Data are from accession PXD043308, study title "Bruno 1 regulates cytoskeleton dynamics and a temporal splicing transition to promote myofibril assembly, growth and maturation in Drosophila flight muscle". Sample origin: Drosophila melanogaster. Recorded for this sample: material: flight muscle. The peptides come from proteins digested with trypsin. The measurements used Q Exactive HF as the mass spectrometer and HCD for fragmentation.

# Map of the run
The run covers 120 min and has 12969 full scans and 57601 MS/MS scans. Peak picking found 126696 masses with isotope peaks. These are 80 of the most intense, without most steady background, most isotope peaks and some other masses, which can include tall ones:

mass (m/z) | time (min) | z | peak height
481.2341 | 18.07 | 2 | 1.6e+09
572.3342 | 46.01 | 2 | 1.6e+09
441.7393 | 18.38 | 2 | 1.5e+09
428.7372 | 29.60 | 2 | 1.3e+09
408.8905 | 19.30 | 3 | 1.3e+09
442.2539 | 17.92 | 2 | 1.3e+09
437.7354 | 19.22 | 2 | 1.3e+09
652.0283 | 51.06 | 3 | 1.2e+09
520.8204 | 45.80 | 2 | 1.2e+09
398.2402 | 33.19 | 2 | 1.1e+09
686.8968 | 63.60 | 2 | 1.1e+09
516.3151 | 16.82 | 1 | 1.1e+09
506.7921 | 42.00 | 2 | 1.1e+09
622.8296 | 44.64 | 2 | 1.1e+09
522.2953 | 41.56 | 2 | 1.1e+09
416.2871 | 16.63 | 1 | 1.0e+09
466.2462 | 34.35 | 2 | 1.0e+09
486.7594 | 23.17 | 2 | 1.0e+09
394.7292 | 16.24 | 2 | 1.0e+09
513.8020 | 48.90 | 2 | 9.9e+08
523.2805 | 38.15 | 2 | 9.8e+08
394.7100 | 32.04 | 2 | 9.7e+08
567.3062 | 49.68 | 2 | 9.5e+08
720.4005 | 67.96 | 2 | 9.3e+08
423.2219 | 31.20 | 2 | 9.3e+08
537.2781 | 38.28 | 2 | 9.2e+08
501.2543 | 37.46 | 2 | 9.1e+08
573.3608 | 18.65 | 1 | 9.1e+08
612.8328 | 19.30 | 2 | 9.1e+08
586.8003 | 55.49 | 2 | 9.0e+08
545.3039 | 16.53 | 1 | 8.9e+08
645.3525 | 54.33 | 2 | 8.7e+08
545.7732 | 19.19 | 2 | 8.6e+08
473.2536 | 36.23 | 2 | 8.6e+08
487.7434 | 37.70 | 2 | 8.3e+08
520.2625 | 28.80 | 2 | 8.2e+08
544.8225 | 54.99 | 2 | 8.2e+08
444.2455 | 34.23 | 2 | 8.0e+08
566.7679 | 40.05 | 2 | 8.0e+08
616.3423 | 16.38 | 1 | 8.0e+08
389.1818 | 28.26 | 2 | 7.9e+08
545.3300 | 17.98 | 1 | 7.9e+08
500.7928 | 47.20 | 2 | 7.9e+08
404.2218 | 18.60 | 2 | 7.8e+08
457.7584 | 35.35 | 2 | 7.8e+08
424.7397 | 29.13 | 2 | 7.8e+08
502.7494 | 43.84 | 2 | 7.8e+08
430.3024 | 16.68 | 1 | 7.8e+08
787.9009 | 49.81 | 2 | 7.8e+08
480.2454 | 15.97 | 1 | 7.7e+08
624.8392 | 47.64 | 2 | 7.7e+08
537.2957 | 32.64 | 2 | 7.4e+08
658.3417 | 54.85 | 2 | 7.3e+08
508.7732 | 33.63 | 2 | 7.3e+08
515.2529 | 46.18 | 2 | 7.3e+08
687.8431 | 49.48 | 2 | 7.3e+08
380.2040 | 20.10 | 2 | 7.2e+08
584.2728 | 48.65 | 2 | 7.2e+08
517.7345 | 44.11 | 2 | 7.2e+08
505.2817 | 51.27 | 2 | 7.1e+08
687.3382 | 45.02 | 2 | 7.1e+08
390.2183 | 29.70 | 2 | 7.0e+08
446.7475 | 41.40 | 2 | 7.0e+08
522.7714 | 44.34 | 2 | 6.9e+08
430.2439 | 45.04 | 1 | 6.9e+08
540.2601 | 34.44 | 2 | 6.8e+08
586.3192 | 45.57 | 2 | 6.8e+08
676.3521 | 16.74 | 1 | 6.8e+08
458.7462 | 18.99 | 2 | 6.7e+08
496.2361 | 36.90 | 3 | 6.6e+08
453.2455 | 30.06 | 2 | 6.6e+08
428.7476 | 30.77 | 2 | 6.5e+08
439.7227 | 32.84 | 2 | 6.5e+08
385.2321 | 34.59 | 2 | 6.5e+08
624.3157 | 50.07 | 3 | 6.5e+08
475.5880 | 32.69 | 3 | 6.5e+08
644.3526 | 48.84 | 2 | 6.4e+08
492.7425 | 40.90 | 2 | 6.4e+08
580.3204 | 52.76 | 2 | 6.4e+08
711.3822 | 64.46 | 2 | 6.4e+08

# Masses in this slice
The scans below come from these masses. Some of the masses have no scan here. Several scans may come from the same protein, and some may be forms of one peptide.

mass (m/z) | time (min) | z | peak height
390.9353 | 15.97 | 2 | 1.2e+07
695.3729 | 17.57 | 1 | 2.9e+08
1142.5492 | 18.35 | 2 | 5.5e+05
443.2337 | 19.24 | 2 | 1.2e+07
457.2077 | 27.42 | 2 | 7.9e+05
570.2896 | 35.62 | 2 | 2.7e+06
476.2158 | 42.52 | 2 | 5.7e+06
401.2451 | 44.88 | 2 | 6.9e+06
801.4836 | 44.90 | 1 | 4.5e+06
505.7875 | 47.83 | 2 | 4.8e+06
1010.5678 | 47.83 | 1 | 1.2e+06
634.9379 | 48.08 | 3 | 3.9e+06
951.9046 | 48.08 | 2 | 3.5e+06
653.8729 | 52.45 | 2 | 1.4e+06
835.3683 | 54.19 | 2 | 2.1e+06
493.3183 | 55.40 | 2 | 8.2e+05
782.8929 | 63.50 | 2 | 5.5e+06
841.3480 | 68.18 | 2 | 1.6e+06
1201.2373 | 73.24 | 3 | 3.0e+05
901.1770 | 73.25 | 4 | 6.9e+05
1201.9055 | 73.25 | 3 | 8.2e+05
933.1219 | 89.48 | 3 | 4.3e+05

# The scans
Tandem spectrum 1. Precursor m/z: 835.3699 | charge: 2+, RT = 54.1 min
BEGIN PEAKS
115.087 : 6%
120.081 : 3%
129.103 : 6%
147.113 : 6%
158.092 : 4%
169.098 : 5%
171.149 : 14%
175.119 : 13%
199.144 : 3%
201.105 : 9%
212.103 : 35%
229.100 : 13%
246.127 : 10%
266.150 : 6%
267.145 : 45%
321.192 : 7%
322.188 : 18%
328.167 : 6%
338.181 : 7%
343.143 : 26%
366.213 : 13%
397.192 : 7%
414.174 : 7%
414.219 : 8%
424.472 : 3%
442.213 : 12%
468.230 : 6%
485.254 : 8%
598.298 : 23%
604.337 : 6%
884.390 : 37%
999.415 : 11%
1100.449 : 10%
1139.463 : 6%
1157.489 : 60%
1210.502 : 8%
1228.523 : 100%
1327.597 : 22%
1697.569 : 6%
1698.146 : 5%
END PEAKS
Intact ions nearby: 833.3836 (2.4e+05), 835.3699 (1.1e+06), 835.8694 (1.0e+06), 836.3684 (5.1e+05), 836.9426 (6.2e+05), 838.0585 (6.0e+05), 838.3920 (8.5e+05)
Ranking:
#1 GGPMVAGTDGNDFEFR, probability 0.99
From: Protein jagunal (jagn, Q7K1V5)
Fragment ions: 1228.52 = y11; 1157.49 = y10; 884.39 = y7; 212.10 = b3; 343.14 = b4; 598.30 = y4; 1327.60 = y12; 322.19 = y2; 175.12 = y1; 229.10 = internal PM; 442.21 = b5; 999.42 = y8; 201.11 = internal PM-CO; 1210.50 = y11-H2O; 414.22 = a5; 328.17 = internal PMV; 158.09 = y1-NH3; 120.08 = immonium F

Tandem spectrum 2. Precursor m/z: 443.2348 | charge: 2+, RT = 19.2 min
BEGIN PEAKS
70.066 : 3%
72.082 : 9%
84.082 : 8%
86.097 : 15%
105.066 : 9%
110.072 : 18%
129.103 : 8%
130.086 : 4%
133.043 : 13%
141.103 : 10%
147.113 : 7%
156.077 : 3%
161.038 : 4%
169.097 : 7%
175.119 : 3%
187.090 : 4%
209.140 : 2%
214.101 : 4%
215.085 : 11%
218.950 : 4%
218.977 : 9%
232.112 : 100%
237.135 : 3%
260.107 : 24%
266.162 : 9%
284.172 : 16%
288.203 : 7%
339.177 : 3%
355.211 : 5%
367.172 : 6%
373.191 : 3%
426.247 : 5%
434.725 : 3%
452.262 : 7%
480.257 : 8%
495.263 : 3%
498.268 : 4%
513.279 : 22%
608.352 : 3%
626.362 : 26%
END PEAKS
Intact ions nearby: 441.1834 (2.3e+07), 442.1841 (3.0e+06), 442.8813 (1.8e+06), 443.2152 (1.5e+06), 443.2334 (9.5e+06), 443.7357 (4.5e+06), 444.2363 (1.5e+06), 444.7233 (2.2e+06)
Ranking:
#1 C[Carbamidomethyl]VISAAHK, probability 0.99
From: Large ribosomal subunit protein mL39 (mRpL39, Q9VUJ0)
Fragment ions: 232.11 = a2; 626.36 = y6; 260.11 = b2; 513.28 = y5; 110.07 = immonium H; 284.17 = y2; 86.10 = immonium L/I; 133.04 = a1; 72.08 = immonium V; 266.16 = y2-H2O; 129.10 = y1-H2O; 84.08 = immonium K-NH3; 147.11 = y1; 367.17 = internal SAAH; 426.25 = y4; 355.21 = y3; 130.09 = y1-NH3; 495.26 = y5-H2O; 608.35 = y6-H2O; 434.73 = precursor-NH3^2; 373.19 = b3

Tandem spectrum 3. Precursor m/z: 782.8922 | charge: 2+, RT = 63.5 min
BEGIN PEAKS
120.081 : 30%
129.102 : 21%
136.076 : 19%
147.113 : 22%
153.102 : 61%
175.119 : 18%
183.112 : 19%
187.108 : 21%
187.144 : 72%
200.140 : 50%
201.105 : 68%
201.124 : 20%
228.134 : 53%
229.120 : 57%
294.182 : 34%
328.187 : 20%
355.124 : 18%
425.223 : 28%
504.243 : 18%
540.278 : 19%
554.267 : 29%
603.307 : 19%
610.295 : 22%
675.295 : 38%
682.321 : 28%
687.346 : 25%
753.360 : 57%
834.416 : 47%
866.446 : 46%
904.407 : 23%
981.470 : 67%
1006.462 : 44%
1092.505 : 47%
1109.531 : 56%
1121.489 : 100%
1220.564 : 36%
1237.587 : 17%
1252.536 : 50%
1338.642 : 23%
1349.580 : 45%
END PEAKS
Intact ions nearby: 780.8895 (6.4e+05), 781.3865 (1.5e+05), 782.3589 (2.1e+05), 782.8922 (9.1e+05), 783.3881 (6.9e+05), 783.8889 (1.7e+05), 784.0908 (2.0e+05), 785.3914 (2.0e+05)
Ranking:
#1 LDVQQDLAQEMFK, probability 0.99
From: Large ribosomal subunit protein mL39 (mRpL39, Q9VUJ0)
Fragment ions: 981.47 = y8; 753.36 = y6; 229.12 = b2; 1109.53 = y9; 228.13 = internal VQ; 200.14 = internal VQ-CO; 1092.51 = y9-NH3; 866.45 = y7; 1220.56 = y10-NH3; 294.18 = y2; 120.08 = immonium F; 554.27 = y4; 682.32 = y5; 425.22 = y3; 610.30 = y10-H2O^2; 147.11 = y1; 129.10 = y1-H2O; 201.12 = a2; 328.19 = b3; 1237.59 = y10

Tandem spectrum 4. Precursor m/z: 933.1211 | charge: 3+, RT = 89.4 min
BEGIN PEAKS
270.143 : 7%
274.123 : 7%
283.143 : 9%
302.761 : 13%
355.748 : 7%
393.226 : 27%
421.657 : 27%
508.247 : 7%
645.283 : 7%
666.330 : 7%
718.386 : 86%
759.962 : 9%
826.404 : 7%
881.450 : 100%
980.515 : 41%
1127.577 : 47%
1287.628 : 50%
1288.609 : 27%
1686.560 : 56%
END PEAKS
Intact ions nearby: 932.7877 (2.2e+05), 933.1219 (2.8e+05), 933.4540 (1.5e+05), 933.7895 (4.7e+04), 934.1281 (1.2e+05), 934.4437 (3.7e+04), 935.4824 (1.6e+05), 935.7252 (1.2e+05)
Ranking: none found

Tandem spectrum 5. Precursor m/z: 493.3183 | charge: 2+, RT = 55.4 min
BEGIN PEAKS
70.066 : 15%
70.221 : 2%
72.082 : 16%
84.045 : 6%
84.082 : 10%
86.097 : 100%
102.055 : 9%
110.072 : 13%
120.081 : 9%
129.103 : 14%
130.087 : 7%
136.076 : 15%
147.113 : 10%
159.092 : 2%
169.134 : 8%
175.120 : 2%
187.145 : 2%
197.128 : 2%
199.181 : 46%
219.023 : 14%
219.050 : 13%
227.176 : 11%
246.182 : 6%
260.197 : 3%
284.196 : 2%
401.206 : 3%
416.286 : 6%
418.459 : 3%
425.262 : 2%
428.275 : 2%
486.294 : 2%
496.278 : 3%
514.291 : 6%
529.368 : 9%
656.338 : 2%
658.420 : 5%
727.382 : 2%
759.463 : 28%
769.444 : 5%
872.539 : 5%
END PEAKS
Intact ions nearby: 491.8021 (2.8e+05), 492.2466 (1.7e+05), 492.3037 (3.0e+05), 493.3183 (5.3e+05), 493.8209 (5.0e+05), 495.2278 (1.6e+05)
Ranking:
#1 LLTELGLVK, probability 0.99
From: Probable proline--tRNA ligase, mitochondrial (ProRS-m, Q9VZY9)
Fragment ions: 86.10 = immonium L/I; 199.18 = a2; 759.46 = y7; 72.08 = immonium V; 129.10 = y1-H2O; 227.18 = b2; 147.11 = y1; 84.08 = immonium K-NH3; 529.37 = y5; 102.06 = immonium E; 130.09 = y1-NH3; 84.05 = immonium E-H2O; 416.29 = y4; 246.18 = y2; 872.54 = y8; 658.42 = y6; 401.21 = internal TELG; 284.20 = internal LGL

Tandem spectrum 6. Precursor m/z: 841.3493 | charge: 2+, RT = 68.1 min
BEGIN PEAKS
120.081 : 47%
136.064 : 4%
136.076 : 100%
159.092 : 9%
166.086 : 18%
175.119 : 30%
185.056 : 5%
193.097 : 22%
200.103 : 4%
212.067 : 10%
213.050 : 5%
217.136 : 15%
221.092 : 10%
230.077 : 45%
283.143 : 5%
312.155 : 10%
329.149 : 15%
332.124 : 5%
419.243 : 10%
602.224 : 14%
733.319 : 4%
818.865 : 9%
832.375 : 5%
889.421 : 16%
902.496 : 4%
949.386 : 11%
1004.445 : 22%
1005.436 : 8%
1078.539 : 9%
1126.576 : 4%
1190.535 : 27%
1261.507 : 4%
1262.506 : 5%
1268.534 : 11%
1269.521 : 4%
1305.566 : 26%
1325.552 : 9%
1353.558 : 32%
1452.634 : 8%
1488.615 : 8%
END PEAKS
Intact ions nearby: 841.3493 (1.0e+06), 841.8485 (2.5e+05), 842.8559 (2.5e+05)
Ranking:
#1 DNFDWDRPSYGYF, probability 0.99
From: NADH dehydrogenase [ubiquinone] 1 alpha subcomplex subunit 8 (CG3683-RA, B3DML8)
Fragment ions: 136.08 = immonium Y; 120.08 = immonium F; 230.08 = b2; 1353.56 = b11; 1190.54 = y9; 1305.57 = y10; 193.10 = internal YG-CO; 1004.45 = y8; 166.09 = y1; 889.42 = y7; 329.15 = y2; 949.39 = b7; 221.09 = internal YG; 212.07 = b2-H2O; 1325.55 = a11; 159.09 = immonium W; 1452.63 = y11; 213.05 = b2-NH3; 733.32 = y6

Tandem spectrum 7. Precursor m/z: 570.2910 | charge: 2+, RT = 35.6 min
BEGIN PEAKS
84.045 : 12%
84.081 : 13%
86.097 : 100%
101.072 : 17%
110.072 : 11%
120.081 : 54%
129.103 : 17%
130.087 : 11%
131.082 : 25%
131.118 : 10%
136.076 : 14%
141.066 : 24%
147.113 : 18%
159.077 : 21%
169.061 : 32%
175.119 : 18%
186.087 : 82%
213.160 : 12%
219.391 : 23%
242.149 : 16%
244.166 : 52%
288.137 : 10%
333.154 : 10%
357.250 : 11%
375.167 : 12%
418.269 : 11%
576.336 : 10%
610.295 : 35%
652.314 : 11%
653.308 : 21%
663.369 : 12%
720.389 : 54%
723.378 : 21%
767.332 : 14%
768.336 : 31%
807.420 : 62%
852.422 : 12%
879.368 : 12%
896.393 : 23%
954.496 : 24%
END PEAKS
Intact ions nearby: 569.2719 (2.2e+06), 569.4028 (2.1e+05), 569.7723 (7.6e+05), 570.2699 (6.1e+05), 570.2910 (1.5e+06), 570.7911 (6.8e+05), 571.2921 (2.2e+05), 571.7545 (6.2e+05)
Ranking:
#1 ANFSGSSASLAK, probability 0.99
From: Large ribosomal subunit protein mL39 (mRpL39, Q9VUJ0)
Fragment ions: 86.10 = immonium L/I; 186.09 = b2; 807.42 = y9; 120.08 = immonium F; 720.39 = y8; 169.06 = b2-NH3; 131.08 = internal SA-CO; 954.50 = y10; 141.07 = internal SA-H2O; 159.08 = internal SA; 147.11 = y1; 129.10 = y1-H2O; 84.08 = immonium K-NH3; 663.37 = y7; 418.27 = y4; 130.09 = y1-NH3; 576.34 = y6; 333.15 = b3

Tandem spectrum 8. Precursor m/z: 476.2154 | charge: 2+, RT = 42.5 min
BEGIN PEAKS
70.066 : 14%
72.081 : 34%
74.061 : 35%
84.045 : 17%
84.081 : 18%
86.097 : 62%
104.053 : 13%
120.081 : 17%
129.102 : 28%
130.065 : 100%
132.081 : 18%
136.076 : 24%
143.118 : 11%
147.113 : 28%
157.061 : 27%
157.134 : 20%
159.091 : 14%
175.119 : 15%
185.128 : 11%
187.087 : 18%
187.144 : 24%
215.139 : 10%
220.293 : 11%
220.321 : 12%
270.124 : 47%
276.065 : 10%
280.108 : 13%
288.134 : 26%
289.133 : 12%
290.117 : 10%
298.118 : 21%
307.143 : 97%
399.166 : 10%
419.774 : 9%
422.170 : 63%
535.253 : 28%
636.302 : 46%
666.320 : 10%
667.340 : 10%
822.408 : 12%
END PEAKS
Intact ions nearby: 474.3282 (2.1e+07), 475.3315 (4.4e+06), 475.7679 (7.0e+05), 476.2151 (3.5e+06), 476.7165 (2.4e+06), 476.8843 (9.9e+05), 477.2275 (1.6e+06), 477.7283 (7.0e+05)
Ranking:
#1 EWTLDC[Carbamidomethyl]K, probability 0.98
From: GEO07753p1 (Dmel\CG11151, Q9VY92)
Fragment ions: 307.14 = y2; 422.17 = y3; 86.10 = immonium L/I; 636.30 = y5; 74.06 = immonium T; 129.10 = y1-H2O; 535.25 = y4; 147.11 = y1; 288.13 = a2; 187.14 = internal TL-CO; 298.12 = b2-H2O; 84.08 = immonium K-NH3; 84.05 = immonium E-H2O; 159.09 = immonium W; 289.13 = y2-H2O; 215.14 = internal TL; 399.17 = b3-H2O; 276.07 = internal DC[Carbamidomethyl]; 290.12 = y2-NH3

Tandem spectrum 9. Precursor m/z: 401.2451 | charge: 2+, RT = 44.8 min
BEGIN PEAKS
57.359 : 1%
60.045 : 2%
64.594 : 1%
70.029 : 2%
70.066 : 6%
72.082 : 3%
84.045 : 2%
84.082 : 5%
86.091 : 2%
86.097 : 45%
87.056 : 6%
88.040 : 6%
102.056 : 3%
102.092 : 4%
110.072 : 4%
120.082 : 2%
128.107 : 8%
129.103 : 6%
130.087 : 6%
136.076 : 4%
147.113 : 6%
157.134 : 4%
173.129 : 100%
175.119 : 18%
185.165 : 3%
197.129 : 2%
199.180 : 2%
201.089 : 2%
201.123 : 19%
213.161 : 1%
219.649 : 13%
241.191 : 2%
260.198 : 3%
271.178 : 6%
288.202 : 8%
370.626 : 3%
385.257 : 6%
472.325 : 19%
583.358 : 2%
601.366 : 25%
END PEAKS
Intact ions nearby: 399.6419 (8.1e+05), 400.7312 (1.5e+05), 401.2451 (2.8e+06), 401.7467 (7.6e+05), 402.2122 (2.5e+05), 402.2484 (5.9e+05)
Ranking:
#1 SLEAIIR, probability 0.85
From: Elongation factor Ts, mitochondrial (mEFTs, Q9VJC7)
Fragment ions: 173.13 = a2; 86.10 = immonium L/I; 601.37 = y5; 201.12 = b2; 472.33 = y4; 175.12 = y1; 288.20 = y2; 271.18 = y2-NH3; 102.06 = immonium E; 84.05 = immonium E-H2O; 583.36 = y5-H2O; 201.09 = internal EA; 60.05 = a1

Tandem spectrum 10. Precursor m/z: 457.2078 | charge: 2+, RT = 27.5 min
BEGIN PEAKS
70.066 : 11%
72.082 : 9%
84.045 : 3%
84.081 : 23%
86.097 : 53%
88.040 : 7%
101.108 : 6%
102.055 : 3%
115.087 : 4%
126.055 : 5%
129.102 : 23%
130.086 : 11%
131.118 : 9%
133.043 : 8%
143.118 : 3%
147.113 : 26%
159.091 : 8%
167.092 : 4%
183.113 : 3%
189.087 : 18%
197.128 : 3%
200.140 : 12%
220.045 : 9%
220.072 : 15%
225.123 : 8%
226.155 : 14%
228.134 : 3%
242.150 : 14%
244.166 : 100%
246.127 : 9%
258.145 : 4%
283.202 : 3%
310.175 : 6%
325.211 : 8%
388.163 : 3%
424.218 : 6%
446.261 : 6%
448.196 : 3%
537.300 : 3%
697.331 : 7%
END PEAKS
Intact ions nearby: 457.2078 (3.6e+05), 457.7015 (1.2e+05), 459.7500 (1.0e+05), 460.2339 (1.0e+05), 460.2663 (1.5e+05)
Ranking:
#1 SEC[Carbamidomethyl]LNYK, probability 0.99
From: Proteasome subunit alpha type-1 (Prosalpha6, P12881)
Fragment ions: 86.10 = immonium L/I; 147.11 = y1; 129.10 = y1-H2O; 84.08 = immonium K-NH3; 189.09 = a2; 130.09 = y1-NH3; 133.04 = immonium C(cam); 697.33 = y5; 101.11 = immonium K; 424.22 = y3; 310.18 = y2; 388.16 = internal C[Carbamidomethyl]LN; 537.30 = y4; 84.05 = immonium E-H2O; 102.06 = immonium E; 448.20 = precursor-H2O^2

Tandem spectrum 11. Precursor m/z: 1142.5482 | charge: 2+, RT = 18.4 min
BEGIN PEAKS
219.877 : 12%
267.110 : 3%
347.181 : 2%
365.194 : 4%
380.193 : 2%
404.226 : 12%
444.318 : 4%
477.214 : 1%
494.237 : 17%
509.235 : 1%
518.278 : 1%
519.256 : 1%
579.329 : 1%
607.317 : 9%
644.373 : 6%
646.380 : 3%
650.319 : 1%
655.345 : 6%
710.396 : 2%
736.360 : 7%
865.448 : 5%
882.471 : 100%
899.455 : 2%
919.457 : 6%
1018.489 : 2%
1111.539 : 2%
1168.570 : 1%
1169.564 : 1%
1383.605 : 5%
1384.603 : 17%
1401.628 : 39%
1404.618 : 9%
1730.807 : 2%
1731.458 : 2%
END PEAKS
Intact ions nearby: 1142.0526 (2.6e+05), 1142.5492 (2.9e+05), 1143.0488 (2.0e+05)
Ranking:
#1 ATRGGPMVAGTDGNDFEFRQR selected as M+2, probability 0.40
From: Protein jagunal (jagn, Q7K1V5), if the peptide is right
Fragment ions: 882.47 = y6; 1384.60 = y11; 1383.61 = b15-NH3; 865.45 = y6-NH3; 1111.54 = y8; 1169.56 = y9 M+1; 1168.57 = y9

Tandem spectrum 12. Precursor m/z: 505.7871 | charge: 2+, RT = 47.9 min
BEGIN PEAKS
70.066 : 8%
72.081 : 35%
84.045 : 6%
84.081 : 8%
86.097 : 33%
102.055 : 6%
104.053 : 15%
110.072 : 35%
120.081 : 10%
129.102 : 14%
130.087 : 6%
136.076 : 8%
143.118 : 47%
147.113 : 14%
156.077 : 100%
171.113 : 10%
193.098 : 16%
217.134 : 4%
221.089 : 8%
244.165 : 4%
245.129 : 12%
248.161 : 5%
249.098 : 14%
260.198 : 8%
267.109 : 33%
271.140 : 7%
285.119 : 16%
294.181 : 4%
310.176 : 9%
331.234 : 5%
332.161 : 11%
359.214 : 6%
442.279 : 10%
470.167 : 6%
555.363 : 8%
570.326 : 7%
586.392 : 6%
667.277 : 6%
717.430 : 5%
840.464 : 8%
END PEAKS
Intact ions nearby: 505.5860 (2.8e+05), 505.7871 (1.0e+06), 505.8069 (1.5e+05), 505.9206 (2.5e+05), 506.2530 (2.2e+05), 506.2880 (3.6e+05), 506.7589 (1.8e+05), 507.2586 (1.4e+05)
Ranking:
#1 AVNGVFLYK, probability 0.98
From: GEO07753p1 (Dmel\CG11151, Q9VY92)
Fragment ions: 143.12 = a2; 72.08 = immonium V; 86.10 = immonium L/I; 147.11 = y1; 129.10 = y1-H2O; 171.11 = b2; 120.08 = immonium F; 310.18 = y2; 840.46 = y7; 136.08 = immonium Y; 84.08 = immonium K-NH3; 271.14 = internal VNG; 570.33 = y4; 130.09 = y1-NH3

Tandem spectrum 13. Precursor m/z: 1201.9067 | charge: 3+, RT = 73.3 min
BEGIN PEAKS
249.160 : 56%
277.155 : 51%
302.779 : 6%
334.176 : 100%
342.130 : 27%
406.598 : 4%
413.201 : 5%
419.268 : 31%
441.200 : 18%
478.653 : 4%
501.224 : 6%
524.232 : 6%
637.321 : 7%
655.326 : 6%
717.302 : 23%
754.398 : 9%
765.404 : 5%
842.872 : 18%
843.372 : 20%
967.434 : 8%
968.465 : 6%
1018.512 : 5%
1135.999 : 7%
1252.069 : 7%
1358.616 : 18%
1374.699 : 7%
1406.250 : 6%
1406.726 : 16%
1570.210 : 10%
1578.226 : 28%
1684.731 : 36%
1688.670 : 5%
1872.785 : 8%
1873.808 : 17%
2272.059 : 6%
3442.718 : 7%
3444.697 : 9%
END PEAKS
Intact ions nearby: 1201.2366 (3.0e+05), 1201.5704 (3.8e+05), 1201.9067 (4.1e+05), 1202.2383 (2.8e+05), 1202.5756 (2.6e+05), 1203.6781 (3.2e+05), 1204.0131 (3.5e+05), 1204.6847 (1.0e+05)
Ranking:
#1 YLGLPEDVTLVMNGNISTPFNC[Carbamidomethyl]AQHLSEGHC[Carbamidomethyl]K selected as M+2, probability 0.85
From: Large ribosomal subunit protein mL39 (mRpL39, Q9VUJ0)
Fragment ions: 334.18 = b3; 249.16 = a2; 277.16 = b2; 1684.73 = y14; 1578.23 = y28^2; 342.13 = internal PED; 717.30 = y6; 843.37 = y14^2 M+1; 441.20 = internal PEDV; 842.87 = y14^2; 967.43 = y8; 1872.79 = y16; 1136.00 = y20^2; 655.33 = internal PEDVTL; 501.22 = y4

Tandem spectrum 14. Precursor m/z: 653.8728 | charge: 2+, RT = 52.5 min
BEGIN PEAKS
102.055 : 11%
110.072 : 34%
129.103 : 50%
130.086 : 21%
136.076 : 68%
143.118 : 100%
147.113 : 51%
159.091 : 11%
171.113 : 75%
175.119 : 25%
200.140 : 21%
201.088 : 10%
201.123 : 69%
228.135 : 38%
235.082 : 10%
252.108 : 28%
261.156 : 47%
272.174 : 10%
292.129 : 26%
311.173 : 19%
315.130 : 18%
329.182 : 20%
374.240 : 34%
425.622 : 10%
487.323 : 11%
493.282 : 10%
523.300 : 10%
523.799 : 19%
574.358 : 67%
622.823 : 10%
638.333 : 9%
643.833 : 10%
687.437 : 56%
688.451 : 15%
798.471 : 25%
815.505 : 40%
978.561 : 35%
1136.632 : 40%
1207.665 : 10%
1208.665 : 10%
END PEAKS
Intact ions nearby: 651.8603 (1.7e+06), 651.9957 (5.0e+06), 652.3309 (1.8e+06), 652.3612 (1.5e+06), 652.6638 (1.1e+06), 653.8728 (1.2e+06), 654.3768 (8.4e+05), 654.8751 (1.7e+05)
Ranking:
#1 VAGTYQISLLNK, probability 0.99
From: Protein jagunal (jagn, Q7K1V5)
Fragment ions: 143.12 = a2; 171.11 = b2; 201.12 = internal IS; 136.08 = immonium Y; 574.36 = y5; 687.44 = y6; 147.11 = y1; 129.10 = y1-H2O; 261.16 = y2; 1136.63 = y10; 815.51 = y7; 228.14 = b3; 978.56 = y8; 374.24 = y3; 292.13 = internal YQ; 798.47 = y7-NH3; 130.09 = y1-NH3; 200.14 = a3; 329.18 = b4; 311.17 = b4-H2O; 487.32 = y4; 1208.67 = y11 M+1; 1207.67 = y11

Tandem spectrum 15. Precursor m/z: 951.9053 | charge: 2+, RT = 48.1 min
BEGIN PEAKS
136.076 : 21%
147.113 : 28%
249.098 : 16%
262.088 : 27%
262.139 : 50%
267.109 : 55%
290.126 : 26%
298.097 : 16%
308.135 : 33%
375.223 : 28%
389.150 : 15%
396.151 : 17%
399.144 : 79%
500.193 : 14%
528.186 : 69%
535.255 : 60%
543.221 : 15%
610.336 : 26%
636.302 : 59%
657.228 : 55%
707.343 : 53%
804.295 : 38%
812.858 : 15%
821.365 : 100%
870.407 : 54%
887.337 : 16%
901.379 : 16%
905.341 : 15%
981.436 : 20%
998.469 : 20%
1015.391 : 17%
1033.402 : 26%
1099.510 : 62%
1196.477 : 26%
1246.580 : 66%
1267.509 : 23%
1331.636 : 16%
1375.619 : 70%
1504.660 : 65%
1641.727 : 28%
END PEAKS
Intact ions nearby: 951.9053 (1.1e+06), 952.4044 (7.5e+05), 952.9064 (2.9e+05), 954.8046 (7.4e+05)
Ranking:
#1 TC[Carbamidomethyl]HEEFTQYATC[Carbamidomethyl]LDK, probability 0.99
From: NADH dehydrogenase [ubiquinone] 1 alpha subcomplex subunit 8 (CG3683-RA, B3DML8)
Fragment ions: 821.37 = y13^2; 399.14 = b3; 1375.62 = y11; 528.19 = b4; 1246.58 = y10; 1504.66 = y12; 1099.51 = y9; 535.26 = y4; 636.30 = y5; 657.23 = b5; 267.11 = internal HE; 870.41 = y7; 707.34 = y6; 262.14 = y2; 804.30 = b6; 1641.73 = y13; 147.11 = y1; 375.22 = y3; 262.09 = b2; 1196.48 = b9; 1033.40 = b8; 1267.51 = b10; 136.08 = immonium Y; 981.44 = y8-NH3; 998.47 = y8; 396.15 = internal HEE; 1015.39 = b8-H2O; 298.10 = internal C[Carbamidomethyl]H; 249.10 = internal HE-H2O; 887.34 = b7-H2O; 901.38 = y14^2; 389.15 = internal C[Carbamidomethyl]LD; 905.34 = b7; 543.22 = internal HEEF; 812.86 = y13-NH3^2; 500.19 = a4

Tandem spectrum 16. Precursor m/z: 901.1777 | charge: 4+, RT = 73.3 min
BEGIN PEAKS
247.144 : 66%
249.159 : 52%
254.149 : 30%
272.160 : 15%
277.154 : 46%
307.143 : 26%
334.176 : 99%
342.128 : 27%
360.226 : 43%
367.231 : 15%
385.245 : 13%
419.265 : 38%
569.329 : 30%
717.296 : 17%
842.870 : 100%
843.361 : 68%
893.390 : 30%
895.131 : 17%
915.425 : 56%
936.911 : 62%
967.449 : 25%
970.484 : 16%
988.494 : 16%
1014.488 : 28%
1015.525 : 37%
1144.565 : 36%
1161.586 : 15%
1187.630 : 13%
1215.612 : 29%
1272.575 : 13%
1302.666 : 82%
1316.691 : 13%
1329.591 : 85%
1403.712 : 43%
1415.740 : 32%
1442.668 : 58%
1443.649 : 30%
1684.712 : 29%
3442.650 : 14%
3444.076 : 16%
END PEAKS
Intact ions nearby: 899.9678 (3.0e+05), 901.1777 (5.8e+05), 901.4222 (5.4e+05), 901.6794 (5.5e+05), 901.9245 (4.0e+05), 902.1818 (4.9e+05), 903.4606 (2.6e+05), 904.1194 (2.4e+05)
Ranking:
#1 YLGLPEDVTLVMNGNISTPFNC[Carbamidomethyl]AQHLSEGHC[Carbamidomethyl]K, probability 0.90
From: Large ribosomal subunit protein mL39 (mRpL39, Q9VUJ0)
Fragment ions: 842.87 = y14^2; 334.18 = b3; 936.91 = y16^2; 249.16 = a2; 277.15 = b2; 893.39 = y15^2; 1684.71 = y14; 342.13 = internal PED; 307.14 = y2; 967.45 = y8; 717.30 = y6; 988.49 = b9; 970.48 = b9-H2O

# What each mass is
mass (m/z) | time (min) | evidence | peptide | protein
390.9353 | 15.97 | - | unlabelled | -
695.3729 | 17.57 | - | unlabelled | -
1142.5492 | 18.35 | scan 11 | ATRGGPMVAGTDGNDFEFRQR selected as M+2 (only a guess) | jagn, if the peptide is right
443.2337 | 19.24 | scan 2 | C[Carbamidomethyl]VISAAHK | mRpL39
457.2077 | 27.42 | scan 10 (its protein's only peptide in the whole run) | SEC[Carbamidomethyl]LNYK | Prosalpha6 (rests on one peptide)
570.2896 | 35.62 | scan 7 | ANFSGSSASLAK | mRpL39
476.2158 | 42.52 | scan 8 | EWTLDC[Carbamidomethyl]K | GEO07753p1 (Q9VY92)
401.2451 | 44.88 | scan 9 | SLEAIIR | mEFTs
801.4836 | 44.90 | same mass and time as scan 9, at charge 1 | SLEAIIR | mEFTs
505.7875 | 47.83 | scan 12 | AVNGVFLYK | GEO07753p1 (Q9VY92)
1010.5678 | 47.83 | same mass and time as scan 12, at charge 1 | AVNGVFLYK | GEO07753p1 (Q9VY92)
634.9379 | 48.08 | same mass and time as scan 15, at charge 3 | TC[Carbamidomethyl]HEEFTQYATC[Carbamidomethyl]LDK | NADH dehydrogenase [ubiquinone] 1 alpha subcomplex subunit 8 (B3DML8)
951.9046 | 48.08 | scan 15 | TC[Carbamidomethyl]HEEFTQYATC[Carbamidomethyl]LDK | NADH dehydrogenase [ubiquinone] 1 alpha subcomplex subunit 8 (B3DML8)
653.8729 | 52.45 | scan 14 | VAGTYQISLLNK | jagn
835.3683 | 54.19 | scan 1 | GGPMVAGTDGNDFEFR | jagn
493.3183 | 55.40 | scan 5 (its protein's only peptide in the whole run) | LLTELGLVK | ProRS-m (rests on one peptide)
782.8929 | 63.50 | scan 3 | LDVQQDLAQEMFK | mRpL39
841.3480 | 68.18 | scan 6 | DNFDWDRPSYGYF | NADH dehydrogenase [ubiquinone] 1 alpha subcomplex subunit 8 (B3DML8)
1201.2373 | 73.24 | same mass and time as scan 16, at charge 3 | YLGLPEDVTLVMNGNISTPFNC[Carbamidomethyl]AQHLSEGHC[Carbamidomethyl]K | mRpL39
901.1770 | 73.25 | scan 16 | YLGLPEDVTLVMNGNISTPFNC[Carbamidomethyl]AQHLSEGHC[Carbamidomethyl]K | mRpL39
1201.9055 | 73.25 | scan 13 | YLGLPEDVTLVMNGNISTPFNC[Carbamidomethyl]AQHLSEGHC[Carbamidomethyl]K selected as M+2 | mRpL39
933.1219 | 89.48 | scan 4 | unlabelled | -

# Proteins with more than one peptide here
- Scans 1 and 14: 2 peptides of Protein jagunal (jagn, Q7K1V5). These scans cover residues 5-20 and 23-34 of its 197 residues. Scan 11 may belong here too.
- Scans 2, 3, 7, 13 and 16: 4 peptides of Large ribosomal subunit protein mL39 (mRpL39, Q9VUJ0). These scans cover residues 25-36, 62-93, 210-222 and 268-275 of its 333 residues.
- Scans 6 and 15: 2 peptides of NADH dehydrogenase [ubiquinone] 1 alpha subcomplex subunit 8 (CG3683-RA, B3DML8). These scans cover residues 104-118 and 141-153 of its 200 residues.
- Scans 8 and 12: 2 peptides of GEO07753p1 (Dmel\CG11151, Q9VY92). These scans cover residues 25-33 and 43-49 of its 115 residues.